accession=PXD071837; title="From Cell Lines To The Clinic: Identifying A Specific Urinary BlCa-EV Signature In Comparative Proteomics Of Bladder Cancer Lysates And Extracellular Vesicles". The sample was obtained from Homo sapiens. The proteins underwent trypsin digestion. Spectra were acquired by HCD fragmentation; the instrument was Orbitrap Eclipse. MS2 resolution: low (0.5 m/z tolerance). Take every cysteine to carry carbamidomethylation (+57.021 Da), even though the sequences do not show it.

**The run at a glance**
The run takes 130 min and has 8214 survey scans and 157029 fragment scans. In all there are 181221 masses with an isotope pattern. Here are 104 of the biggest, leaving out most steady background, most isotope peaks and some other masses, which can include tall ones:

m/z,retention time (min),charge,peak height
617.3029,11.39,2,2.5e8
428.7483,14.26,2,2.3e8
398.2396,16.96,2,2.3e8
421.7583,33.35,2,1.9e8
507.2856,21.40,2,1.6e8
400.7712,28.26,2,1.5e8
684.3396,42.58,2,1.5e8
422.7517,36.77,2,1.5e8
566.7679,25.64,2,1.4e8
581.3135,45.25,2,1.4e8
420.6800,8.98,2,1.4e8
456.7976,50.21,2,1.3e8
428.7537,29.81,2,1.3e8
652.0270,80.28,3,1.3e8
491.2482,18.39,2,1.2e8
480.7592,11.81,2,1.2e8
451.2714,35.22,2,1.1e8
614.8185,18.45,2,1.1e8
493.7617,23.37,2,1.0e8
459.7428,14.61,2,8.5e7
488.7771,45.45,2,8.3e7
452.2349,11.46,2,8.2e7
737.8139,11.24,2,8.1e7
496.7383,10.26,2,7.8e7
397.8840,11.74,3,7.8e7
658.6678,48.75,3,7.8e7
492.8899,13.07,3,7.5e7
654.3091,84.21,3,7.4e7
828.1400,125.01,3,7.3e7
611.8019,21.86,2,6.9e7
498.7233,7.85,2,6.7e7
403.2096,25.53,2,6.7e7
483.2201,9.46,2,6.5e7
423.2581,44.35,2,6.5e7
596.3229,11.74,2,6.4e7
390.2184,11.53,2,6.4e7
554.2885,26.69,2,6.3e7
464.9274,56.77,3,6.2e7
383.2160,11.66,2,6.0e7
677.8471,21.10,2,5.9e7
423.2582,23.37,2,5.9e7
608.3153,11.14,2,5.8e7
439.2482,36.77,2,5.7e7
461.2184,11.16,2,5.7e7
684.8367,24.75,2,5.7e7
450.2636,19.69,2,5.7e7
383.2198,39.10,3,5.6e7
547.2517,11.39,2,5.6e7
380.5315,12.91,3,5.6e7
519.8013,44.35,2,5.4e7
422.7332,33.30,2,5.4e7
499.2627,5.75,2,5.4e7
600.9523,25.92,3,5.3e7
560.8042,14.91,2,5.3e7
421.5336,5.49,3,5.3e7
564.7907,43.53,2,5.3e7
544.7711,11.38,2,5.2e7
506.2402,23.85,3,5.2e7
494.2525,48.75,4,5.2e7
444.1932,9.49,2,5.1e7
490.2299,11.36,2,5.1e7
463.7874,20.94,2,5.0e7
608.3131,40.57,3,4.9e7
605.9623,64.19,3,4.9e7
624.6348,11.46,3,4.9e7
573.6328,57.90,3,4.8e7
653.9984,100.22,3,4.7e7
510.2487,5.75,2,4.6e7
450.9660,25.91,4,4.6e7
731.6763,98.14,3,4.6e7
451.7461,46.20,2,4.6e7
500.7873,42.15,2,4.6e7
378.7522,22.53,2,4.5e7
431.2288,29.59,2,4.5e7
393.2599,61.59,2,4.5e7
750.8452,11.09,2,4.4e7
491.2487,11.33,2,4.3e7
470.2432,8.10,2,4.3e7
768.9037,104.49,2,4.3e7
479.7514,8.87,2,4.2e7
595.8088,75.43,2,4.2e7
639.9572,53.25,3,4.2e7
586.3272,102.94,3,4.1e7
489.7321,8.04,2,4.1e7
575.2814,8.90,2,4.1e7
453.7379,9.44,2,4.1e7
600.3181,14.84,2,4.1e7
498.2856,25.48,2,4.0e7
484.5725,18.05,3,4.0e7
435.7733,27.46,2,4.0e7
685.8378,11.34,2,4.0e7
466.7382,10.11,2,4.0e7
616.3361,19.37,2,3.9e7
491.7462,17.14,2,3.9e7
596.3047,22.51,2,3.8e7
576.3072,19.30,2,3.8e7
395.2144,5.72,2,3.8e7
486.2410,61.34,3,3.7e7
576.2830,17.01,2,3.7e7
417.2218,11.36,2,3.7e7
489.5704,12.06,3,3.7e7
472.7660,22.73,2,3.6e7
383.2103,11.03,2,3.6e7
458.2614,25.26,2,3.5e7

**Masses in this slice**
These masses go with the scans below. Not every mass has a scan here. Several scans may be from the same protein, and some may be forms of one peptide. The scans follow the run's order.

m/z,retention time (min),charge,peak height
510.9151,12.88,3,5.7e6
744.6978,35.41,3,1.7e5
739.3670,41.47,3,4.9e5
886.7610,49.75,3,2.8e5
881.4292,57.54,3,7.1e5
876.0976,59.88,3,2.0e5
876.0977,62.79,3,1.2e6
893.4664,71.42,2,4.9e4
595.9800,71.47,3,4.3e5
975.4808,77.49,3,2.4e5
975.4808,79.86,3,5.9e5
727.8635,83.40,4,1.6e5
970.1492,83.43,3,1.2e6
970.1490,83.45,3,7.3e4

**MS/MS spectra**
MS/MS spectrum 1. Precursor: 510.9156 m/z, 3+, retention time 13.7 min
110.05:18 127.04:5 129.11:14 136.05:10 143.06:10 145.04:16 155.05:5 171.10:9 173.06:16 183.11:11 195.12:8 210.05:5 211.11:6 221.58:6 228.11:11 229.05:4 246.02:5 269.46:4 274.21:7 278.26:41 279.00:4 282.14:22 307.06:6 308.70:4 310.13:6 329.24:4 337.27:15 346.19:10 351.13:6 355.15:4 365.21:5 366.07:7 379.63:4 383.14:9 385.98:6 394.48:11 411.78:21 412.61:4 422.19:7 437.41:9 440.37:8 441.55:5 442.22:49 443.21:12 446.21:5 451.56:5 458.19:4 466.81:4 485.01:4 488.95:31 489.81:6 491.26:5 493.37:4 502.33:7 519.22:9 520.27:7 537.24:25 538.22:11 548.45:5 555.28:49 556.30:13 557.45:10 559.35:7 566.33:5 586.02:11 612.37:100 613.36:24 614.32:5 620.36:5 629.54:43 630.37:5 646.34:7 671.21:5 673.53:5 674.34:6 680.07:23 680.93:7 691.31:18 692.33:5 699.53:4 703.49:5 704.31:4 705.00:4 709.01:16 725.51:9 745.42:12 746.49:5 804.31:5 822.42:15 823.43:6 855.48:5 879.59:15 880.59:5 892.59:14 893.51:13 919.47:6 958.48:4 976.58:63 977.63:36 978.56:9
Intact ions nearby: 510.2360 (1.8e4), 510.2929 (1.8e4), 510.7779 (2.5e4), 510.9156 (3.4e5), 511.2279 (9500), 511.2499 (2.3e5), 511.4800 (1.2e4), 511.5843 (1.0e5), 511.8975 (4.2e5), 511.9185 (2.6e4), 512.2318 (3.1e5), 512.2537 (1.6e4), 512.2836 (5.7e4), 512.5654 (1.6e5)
Candidate sequences: no reliable match

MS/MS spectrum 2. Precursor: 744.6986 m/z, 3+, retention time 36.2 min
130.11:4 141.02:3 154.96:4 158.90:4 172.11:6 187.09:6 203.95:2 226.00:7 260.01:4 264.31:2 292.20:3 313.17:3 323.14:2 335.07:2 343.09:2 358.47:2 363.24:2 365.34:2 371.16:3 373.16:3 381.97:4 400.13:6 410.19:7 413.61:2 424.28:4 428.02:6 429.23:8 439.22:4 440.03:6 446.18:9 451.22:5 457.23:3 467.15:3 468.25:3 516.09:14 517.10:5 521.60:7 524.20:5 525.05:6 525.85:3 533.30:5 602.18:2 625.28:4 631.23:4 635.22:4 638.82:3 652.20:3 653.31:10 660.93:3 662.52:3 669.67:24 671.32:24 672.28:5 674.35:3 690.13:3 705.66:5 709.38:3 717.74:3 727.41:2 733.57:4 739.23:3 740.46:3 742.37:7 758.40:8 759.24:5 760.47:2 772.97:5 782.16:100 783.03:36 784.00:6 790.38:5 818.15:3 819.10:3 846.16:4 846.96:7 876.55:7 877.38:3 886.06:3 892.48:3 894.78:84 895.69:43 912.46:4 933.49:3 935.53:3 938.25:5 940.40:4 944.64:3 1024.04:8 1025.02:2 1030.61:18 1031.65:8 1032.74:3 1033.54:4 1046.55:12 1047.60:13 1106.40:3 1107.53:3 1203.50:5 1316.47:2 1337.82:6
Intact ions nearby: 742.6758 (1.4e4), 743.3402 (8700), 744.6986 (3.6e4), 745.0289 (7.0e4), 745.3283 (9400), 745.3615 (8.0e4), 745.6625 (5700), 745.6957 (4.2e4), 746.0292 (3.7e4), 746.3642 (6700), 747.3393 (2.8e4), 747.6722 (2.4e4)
Candidate sequences:
1. GENGSPGAPGAP[Oxidation]GHPGPPGPVGPAGK (prob. 70%)
Ions assigned: 782.16: y18²⁺, 894.78: y21²⁺, 669.67: y15²⁺, 1030.61: y12, 516.09: y12²⁺, 1047.60: b13-H2O, 653.31: b8-NH3, 429.23: y5, 1031.65: y12+i, 876.55: y10, 1337.82: y15, 625.28: y7, 733.57: y17²⁺, 933.49: y11

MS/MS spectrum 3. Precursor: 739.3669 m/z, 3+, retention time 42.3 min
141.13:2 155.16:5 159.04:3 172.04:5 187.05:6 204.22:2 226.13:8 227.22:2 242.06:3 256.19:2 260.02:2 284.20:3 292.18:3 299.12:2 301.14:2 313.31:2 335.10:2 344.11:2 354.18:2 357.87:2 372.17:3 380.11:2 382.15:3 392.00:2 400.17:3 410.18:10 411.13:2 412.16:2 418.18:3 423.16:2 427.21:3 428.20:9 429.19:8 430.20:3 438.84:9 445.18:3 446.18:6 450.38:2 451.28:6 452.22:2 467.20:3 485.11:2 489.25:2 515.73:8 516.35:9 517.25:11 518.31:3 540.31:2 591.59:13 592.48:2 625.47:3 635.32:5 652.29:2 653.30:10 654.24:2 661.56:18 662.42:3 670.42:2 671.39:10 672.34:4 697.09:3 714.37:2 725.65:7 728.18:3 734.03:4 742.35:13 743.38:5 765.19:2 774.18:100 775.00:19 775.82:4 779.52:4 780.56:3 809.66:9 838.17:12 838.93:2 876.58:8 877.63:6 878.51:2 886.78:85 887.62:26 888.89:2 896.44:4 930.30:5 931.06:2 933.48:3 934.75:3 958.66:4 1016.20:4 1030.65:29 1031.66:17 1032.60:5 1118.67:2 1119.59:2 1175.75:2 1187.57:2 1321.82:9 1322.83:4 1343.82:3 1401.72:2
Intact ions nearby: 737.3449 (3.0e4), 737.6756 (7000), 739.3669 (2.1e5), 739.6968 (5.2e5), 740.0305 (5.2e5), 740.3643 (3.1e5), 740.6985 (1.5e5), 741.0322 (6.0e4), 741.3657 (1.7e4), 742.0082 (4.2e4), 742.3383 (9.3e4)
Candidate sequences:
1. GENGSPGAPGAPGHPGPPGPVGPAGK (prob. 99%)
Ions assigned: 774.18: y18²⁺, 886.78: y21²⁺, 1030.65: y12, 661.56: y15²⁺, 1031.66: y12+i, 591.59: y21³⁺, 838.17: y20²⁺, 653.30: b8-NH3, 1321.82: y15, 438.84: y10²⁺, 809.66: y19²⁺, 428.20: b5-NH3, 876.58: y10, 725.65: y17²⁺, 930.30: y22²⁺, 1322.83: y15+i, 958.66: y23²⁺, 779.52: y9, 625.47: y7, 372.17: y4, 933.48: y11, 427.21: b5-H2O, 697.09: y16²⁺, 284.20: b3-NH3, 445.18: b5, 654.24: b8-NH3+i

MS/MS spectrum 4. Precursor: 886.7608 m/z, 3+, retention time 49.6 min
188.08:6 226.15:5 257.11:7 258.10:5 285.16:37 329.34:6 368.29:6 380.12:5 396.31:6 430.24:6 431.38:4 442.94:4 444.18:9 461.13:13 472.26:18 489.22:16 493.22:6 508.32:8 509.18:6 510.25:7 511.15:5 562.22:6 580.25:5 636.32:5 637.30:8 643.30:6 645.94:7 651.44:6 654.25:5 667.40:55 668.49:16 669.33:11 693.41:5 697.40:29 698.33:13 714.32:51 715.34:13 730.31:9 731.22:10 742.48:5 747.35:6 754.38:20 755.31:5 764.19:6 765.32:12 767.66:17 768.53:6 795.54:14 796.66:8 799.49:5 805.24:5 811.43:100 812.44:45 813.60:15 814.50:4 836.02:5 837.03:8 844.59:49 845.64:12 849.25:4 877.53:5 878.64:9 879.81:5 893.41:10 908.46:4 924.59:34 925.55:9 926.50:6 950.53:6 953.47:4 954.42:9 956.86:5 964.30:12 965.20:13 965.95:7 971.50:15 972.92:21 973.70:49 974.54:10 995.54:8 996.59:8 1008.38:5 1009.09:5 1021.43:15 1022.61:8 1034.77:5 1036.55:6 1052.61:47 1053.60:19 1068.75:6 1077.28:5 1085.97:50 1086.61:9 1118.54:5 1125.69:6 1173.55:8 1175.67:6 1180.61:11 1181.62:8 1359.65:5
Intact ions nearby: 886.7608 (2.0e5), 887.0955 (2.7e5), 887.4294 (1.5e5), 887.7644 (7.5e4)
Candidate sequences:
1. GFP[Oxidation]GNPGAP[Oxidation]GSPGPAGQQGAIGSP[Oxidation]GPAGPR (prob. 60%)
2. GFP[Oxidation]GNPGAP[Oxidation]GSPGPAGQQGAIGSPGP[Oxidation]AGPR (prob. 10%)
The fragments leave the site open.
Ions assigned for the first candidate: 811.43: y9, 667.40: y7, 714.32: b8, 1085.97: y25²⁺, 844.59: y19²⁺, 1052.61: y12, 812.44: y9+i, 924.59: y10 or b21²⁺, 697.40: b8-NH3, 972.92: y22²⁺, 754.38: y8, 1053.60: y12+i, 472.26: b5-NH3, 767.66: y17²⁺, 668.49: y7+i, 489.22: b5, 971.50: b11, 715.34: b8+i, 698.33: b8-NH3+i, 1180.61: y13, 954.42: b11-NH3, 1181.62: y13+i, 995.54: y11, 329.34: y3, 643.30: b7, 755.31: y8+i

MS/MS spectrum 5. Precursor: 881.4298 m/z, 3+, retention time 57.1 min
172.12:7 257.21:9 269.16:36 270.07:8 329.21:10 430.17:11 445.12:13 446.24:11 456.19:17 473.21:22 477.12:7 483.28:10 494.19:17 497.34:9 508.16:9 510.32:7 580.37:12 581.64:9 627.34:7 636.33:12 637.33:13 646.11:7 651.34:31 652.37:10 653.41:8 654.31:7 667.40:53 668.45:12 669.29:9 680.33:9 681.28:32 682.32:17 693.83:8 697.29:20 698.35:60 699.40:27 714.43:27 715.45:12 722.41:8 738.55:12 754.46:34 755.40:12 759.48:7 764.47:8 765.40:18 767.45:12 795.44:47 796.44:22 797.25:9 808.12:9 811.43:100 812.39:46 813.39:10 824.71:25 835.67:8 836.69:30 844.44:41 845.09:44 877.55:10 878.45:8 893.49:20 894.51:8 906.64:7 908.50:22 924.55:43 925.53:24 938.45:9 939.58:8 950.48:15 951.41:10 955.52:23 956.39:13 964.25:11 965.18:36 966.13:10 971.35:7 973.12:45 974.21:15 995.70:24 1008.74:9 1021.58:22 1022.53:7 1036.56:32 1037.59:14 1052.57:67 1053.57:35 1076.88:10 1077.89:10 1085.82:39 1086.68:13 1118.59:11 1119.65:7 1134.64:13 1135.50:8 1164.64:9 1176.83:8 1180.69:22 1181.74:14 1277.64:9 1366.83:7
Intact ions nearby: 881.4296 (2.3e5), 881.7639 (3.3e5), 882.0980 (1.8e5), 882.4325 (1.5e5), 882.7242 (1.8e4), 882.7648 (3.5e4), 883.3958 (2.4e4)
Candidate sequences:
1. GFPGNPGAP[Oxidation]GSPGPAGQQGAIGSP[Oxidation]GPAGPR (prob. 70%)
Ions assigned: 811.43: y9 or b9, 1052.57: y12 or b12, 698.35: b8, 667.40: y7, 973.12: y22²⁺, 924.55: y10, 844.44: y19²⁺, 1085.82: y25²⁺, 754.46: y8, 699.40: b8+i, 824.71: b19²⁺, 995.70: y11, 925.53: y10+i, 955.52: b11, 473.21: b5, 1180.69: y13, 1181.74: y13+i, 956.39: b11+i, 668.45: y7+i, 767.45: y17²⁺, 755.40: y8+i, 329.21: y3, 680.33: b8-H2O, 938.45: b11-NH3, 1277.64: b15, 1008.74: y23²⁺, 497.34: y5, 835.67: y19-H2O²⁺, 627.34: b7, 906.64: y10-H2O

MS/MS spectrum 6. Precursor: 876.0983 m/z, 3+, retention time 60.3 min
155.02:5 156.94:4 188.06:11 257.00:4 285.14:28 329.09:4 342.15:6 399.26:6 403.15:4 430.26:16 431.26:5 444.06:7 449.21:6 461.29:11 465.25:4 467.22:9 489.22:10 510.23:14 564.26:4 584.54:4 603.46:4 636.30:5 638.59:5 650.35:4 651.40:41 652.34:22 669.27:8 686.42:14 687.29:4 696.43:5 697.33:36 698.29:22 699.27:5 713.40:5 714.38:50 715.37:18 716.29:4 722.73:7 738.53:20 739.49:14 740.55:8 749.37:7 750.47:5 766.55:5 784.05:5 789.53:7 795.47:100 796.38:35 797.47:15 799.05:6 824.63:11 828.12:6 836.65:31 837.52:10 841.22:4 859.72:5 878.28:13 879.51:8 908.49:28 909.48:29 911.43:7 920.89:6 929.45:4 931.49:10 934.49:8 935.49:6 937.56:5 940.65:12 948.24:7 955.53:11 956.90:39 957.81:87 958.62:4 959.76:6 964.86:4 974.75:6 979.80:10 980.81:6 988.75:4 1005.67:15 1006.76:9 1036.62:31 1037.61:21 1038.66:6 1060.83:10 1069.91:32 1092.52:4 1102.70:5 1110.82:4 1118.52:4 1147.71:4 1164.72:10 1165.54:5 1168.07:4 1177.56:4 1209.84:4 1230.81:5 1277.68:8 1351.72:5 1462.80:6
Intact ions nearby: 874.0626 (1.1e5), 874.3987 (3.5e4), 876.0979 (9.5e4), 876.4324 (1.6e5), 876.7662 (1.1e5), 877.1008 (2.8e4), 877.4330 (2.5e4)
Candidate sequences:
1. GFP[Oxidation]GNPGAPGSPGPAGQQGAIGSPGPAGPR (prob. 30%)
Ions assigned: 795.47: y9, 714.38: b8, 651.40: y7, 956.90: y22²⁺, 697.33: b8-NH3, 796.38: y9+i, 1069.91: y25²⁺, 1036.62: y12, 836.65: y19²⁺, 908.49: y10 or y21²⁺, 652.34: y7+i, 1037.61: y12+i, 738.53: y8, 715.37: b8+i, 686.42: a8, 824.63: b19²⁺, 955.53: b11, 461.29: a5, 489.22: b5, 1060.83: y25-H2O²⁺, 1164.72: y13, 1277.68: b15, 1462.80: b17, 696.43: b8-H2O, 1165.54: y13+i, 937.56: b11-H2O, 1092.52: b13-NH3

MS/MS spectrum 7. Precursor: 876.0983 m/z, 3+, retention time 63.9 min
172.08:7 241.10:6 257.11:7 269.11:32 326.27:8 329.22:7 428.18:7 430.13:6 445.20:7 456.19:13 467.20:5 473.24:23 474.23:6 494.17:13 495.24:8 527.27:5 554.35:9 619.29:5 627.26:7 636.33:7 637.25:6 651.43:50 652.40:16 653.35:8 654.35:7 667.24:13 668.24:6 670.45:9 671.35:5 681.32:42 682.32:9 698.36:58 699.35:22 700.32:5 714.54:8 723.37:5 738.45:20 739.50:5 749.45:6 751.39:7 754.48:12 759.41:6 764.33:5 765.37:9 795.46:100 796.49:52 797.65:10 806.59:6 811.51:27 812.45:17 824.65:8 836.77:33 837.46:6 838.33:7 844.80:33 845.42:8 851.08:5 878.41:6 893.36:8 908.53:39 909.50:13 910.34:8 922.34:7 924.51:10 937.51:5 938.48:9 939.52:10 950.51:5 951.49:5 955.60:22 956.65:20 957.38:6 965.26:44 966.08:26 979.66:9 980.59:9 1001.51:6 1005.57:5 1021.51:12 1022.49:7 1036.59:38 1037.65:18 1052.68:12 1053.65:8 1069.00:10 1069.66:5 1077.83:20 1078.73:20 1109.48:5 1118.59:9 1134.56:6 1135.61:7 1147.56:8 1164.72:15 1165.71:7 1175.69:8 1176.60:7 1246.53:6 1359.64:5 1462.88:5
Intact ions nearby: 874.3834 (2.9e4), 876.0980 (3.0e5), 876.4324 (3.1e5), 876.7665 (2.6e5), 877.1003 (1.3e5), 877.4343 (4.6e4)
Candidate sequences:
1. GFPGNPGAP[Oxidation]GSPGPAGQQGAIGSPGPAGPR (prob. 65%)
2. GFPGNPGAPGSP[Oxidation]GPAGQQGAIGSPGPAGPR (prob. 10%)
The fragments leave the site open.
Ions assigned for the first candidate: 795.46: y9, 698.36: b8, 796.49: y9+i, 651.43: y7, 965.26: y22²⁺, 681.32: b8-NH3, 908.53: y10, 1036.59: y12, 836.77: y19²⁺, 811.51: b9, 473.24: b5, 955.60: b11, 699.35: b8+i, 1077.83: y25²⁺, 738.45: y8, 1037.65: y12+i, 812.45: b9+i, 652.40: y7+i, 1164.72: y13, 909.50: y10+i, 456.19: b5-NH3, 554.35: y6, 938.48: b11-NH3, 979.66: y11, 682.32: b8-NH3+i, 1147.56: y13-NH3, 326.27: y7²⁺, 824.65: b19²⁺, 1165.71: y13+i, 627.26: b7, 329.22: y3, 759.41: y17²⁺, 1134.56: y26²⁺, 474.23: b5+i, 1109.48: b13, 851.08: b20-H2O²⁺, 739.50: y8+i, 937.51: b11-H2O

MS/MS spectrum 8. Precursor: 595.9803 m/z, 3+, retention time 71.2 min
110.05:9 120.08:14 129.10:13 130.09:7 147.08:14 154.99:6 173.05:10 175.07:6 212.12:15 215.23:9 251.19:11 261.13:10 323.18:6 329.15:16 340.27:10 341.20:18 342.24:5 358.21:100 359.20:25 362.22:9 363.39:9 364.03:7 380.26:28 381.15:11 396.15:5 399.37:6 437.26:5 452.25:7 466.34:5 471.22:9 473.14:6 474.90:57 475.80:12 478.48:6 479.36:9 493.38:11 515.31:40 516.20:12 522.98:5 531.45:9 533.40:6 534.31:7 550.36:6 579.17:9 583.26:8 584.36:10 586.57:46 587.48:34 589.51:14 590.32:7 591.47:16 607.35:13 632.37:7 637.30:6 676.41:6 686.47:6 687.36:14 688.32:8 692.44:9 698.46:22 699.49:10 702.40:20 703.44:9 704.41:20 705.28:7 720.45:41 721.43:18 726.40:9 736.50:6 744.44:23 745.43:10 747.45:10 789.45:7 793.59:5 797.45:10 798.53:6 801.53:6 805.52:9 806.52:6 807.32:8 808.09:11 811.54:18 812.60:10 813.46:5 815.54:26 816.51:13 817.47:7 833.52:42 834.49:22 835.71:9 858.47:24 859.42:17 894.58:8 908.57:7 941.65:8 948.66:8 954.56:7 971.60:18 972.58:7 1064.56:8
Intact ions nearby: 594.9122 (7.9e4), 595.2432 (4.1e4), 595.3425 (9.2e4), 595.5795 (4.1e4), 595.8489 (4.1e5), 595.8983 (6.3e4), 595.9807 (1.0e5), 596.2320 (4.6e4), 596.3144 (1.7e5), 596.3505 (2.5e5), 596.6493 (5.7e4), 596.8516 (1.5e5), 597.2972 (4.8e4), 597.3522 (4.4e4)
Candidate sequences:
1. GPPGPQGLPGLAGTAGEPGR (prob. 99%)
Ions assigned: 586.57: y6, 720.45: b17-H2O²⁺, 515.31: y5, 815.54: y9, 858.47: b10, 744.44: y8, 704.41: b8, 971.60: b11, 859.42: b10+i, 329.15: y3, 591.47: b7, 687.36: y7, 516.20: y5+i, 493.38: y11²⁺, 745.43: y8+i, 797.45: y9-H2O or b19-H2O²⁺, 726.40: y8-H2O, 688.32: y7+i, 972.58: b11+i, 705.28: b8+i, 534.31: b6, 954.56: b11-NH3, 686.47: b8-H2O, 801.53: b9, 550.36: b13²⁺, 676.41: a8

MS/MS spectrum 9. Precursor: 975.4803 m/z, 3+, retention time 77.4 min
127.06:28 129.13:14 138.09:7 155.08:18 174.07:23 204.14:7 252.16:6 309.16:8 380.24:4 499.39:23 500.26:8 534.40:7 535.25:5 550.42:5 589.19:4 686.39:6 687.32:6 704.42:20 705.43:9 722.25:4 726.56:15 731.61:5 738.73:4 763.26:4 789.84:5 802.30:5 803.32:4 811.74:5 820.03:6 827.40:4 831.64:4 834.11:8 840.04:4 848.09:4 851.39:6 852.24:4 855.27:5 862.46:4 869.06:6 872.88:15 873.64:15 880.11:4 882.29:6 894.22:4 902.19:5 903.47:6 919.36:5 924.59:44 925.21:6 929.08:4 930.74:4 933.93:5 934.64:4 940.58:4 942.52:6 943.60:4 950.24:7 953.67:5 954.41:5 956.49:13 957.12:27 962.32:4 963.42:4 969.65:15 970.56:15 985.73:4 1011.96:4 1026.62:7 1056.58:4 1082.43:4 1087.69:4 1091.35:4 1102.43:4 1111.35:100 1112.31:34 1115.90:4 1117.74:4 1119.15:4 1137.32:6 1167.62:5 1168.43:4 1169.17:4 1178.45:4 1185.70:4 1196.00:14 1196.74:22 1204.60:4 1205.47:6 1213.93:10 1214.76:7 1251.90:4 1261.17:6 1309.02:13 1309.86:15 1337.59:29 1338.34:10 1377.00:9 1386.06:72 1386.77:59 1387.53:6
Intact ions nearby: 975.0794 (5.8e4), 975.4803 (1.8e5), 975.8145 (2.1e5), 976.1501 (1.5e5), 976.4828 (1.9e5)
Candidate sequences:
1. GPPGPQGLP[Oxidation]GLAGTAGEPGRDGNPGSDGLPGR (prob. 25%)
2. GPPGPQGLPGLAGTAGEP[Oxidation]GRDGNPGSDGLPGR (prob. 10%)
The fragments leave the site open.
Ions assigned for the first candidate: 1111.35: y24²⁺, 1386.06: y30²⁺, 924.59: y30³⁺, 1337.59: y29²⁺ or y14-NH3, 127.06: a2, 499.39: y5, 704.42: b8, 155.08: b2, 726.56: y15²⁺, 872.88: y28³⁺, 1196.00: y26²⁺, 956.49: y31³⁺, 1309.02: y28²⁺, 1213.93: b27²⁺, 1338.34: b30-H2O²⁺, 1377.00: y30-H2O²⁺, 705.43: b8+i, 500.26: y5+i, 309.16: b4, 534.40: b6, 686.39: b8-H2O, 252.16: b3, 1167.62: y25²⁺

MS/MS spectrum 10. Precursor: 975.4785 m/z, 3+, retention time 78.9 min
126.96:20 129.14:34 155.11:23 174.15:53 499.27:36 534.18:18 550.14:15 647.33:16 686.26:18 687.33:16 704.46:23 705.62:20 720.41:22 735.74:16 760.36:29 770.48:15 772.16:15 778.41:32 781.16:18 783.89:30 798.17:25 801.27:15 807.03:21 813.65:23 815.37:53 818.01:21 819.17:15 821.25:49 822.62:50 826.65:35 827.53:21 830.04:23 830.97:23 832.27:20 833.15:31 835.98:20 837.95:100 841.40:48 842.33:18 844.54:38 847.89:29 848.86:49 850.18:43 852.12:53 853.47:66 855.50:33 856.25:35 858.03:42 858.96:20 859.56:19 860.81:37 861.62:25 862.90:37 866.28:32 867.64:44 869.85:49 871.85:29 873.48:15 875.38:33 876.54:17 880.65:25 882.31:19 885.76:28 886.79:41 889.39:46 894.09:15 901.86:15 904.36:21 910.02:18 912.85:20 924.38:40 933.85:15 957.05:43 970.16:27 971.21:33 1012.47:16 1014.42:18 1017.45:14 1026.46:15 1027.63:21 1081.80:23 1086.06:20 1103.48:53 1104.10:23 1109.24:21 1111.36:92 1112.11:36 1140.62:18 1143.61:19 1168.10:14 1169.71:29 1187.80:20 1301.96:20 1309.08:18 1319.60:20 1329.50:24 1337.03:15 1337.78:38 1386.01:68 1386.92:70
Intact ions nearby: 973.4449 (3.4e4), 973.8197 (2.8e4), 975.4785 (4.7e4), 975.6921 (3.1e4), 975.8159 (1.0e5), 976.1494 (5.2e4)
Candidate sequences: unknown

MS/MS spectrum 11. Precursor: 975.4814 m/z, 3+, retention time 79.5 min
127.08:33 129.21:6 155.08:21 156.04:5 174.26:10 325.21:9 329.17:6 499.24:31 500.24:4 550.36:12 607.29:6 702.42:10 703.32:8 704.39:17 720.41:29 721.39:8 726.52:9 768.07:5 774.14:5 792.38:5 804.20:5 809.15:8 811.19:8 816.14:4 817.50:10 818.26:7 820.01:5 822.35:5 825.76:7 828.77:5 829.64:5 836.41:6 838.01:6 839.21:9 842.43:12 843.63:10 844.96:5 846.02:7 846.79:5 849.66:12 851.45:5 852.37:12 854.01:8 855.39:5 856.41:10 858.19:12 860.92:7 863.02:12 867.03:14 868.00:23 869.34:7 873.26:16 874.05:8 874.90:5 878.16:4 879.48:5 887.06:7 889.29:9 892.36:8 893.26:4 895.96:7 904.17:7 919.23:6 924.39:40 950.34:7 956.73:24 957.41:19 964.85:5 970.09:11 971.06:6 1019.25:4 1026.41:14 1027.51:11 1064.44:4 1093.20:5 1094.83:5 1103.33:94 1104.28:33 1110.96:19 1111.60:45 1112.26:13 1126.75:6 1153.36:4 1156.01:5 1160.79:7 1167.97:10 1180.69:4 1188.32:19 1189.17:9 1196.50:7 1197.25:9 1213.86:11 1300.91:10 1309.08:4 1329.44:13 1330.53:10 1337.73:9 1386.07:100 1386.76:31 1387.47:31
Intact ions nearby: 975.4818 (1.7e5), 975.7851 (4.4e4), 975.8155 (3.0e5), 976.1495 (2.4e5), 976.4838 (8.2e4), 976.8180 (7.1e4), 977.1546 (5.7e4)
Candidate sequences: no confident match

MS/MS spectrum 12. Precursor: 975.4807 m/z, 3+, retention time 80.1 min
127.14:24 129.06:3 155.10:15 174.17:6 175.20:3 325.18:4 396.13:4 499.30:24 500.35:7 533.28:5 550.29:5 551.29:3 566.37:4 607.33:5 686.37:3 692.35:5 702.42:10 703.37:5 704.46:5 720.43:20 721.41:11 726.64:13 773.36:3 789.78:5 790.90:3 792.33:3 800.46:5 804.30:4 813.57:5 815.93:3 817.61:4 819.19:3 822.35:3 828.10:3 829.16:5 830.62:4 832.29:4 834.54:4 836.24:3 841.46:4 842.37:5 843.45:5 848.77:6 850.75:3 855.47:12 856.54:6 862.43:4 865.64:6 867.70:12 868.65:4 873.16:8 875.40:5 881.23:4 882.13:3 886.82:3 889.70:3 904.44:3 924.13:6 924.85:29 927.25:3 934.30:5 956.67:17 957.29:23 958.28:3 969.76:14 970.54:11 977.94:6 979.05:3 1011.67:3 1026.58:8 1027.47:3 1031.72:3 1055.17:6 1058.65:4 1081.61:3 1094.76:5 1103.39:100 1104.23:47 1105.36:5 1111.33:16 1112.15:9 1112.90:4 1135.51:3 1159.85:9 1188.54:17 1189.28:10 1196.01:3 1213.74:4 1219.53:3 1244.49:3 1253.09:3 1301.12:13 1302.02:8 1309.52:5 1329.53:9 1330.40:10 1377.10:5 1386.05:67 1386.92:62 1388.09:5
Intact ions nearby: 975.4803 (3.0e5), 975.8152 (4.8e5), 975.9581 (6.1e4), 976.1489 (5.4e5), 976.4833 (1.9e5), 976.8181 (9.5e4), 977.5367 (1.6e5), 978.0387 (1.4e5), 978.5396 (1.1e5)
Candidate sequences:
1. GPP[Oxidation]GPQGLPGLAGTAGEPGRDGNPGSDGLPGR (prob. 90%)
Ions assigned: 1103.39: y24²⁺, 1386.05: y30²⁺, 127.14: a2, 499.30: y5, 720.43: b8, 956.67: y31³⁺, 1188.54: y26²⁺, 155.10: b2, 1301.12: y28²⁺, 726.64: y15²⁺, 855.47: y9, 867.70: y28³⁺, 721.41: b8+i, 702.42: b8-H2O, 1329.53: y29²⁺, 1159.85: y25²⁺, 500.35: y5+i, 550.29: b6, 607.33: b7, 533.28: b6-NH3, 800.46: b9-NH3, 1058.65: b12, 1213.74: b27²⁺, 325.18: b4

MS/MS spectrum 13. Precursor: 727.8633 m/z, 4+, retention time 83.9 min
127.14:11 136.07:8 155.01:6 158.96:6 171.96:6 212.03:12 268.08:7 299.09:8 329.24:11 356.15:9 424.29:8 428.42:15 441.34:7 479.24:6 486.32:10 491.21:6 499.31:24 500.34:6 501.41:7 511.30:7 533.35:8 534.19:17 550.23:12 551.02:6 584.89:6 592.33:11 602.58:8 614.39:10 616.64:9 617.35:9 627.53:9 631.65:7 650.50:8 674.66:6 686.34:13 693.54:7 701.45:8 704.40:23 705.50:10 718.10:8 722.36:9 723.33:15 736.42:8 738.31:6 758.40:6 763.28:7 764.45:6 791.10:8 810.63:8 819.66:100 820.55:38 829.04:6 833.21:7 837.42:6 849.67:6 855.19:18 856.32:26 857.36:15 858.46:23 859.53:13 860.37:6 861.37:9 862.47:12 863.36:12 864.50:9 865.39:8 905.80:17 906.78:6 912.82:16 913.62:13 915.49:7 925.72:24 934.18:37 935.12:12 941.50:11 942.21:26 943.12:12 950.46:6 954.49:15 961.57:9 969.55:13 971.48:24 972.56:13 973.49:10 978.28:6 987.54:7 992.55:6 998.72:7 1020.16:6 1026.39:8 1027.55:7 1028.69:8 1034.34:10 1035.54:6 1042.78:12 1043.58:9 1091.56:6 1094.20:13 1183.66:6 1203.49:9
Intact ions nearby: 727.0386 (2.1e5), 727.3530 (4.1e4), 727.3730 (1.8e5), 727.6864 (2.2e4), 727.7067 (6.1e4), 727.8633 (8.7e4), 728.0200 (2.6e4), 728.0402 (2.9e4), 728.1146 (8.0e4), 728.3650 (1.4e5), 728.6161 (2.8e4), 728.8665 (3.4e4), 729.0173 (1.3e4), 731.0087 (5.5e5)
Compared with scan 12, this peptide measures about 16.00 Da lighter. The peaks in common include that scan's b2 and y5. Shifted by that mass: scan 12's b6 to 534.19, b8 to 704.40, b12 to 1042.78.
Candidate sequences:
1. GPPGPQGLPGLAGTAGEPGRDGNPGSDGLPGR (prob. 99%)
Ions assigned: 819.66: y17²⁺, 934.18: y20²⁺, 942.21: b21²⁺, 499.31: y5, 971.48: b11, 704.40: b8, 858.46: b10, 855.19: y18²⁺, 905.80: y19²⁺, 534.19: b6, 954.49: b11-NH3, 428.42: y9²⁺, 859.53: b10+i, 972.56: b11+i, 969.55: y10 or y21²⁺, 686.34: b8-H2O, 1042.78: b12, 127.14: a2, 329.24: y3, 705.50: b8+i, 614.39: y6, 1043.58: b12+i, 1026.39: y11 or y22²⁺, 701.45: y7, 424.29: y4-H2O, 791.10: y16²⁺, 837.42: y9-H2O, 1183.66: b14-NH3, 758.40: y8, 155.01: b2, 500.34: y5+i

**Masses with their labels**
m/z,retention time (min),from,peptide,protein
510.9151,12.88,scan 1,unknown,-
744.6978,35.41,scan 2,GENGSPGAPGAP[Oxidation]GHPGPPGPVGPAGK (uncertain),"COL3A1, if the peptide is right"
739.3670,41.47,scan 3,GENGSPGAPGAPGHPGPPGPVGPAGK,COL3A1
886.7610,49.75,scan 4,GFP[Oxidation]GNPGAP[Oxidation]GSPGPAGQQGAIGSP[Oxidation]GPAGPR (uncertain),"COL3A1, if the peptide is right"
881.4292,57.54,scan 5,GFPGNPGAP[Oxidation]GSPGPAGQQGAIGSP[Oxidation]GPAGPR (uncertain),"COL3A1, if the peptide is right"
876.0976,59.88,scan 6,GFP[Oxidation]GNPGAPGSPGPAGQQGAIGSPGPAGPR (only a guess),"COL3A1, if the peptide is right"
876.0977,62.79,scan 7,GFPGNPGAP[Oxidation]GSPGPAGQQGAIGSPGPAGPR (uncertain),"COL3A1, if the peptide is right"
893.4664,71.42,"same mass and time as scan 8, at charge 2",GPPGPQGLPGLAGTAGEPGR,COL3A1
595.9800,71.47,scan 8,GPPGPQGLPGLAGTAGEPGR,COL3A1
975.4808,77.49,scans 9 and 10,GPPGPQGLP[Oxidation]GLAGTAGEPGRDGNPGSDGLPGR (only a guess),"COL3A1, if the peptide is right"
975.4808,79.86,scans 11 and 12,GPP[Oxidation]GPQGLPGLAGTAGEPGRDGNPGSDGLPGR,COL3A1
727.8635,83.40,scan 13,GPPGPQGLPGLAGTAGEPGRDGNPGSDGLPGR,COL3A1
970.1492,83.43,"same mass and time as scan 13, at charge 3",GPPGPQGLPGLAGTAGEPGRDGNPGSDGLPGR,COL3A1
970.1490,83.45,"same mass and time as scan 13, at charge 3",GPPGPQGLPGLAGTAGEPGRDGNPGSDGLPGR,COL3A1

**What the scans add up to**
- Scans 3, 8, 12 and 13: 3 peptides of Collagen alpha-1(III) chain (COL3A1, P02461). These scans cover residues 993-1024 and 1035-1060 of its 1466 residues. Scans 2, 4, 5, 6, 7 and 9 may belong here too.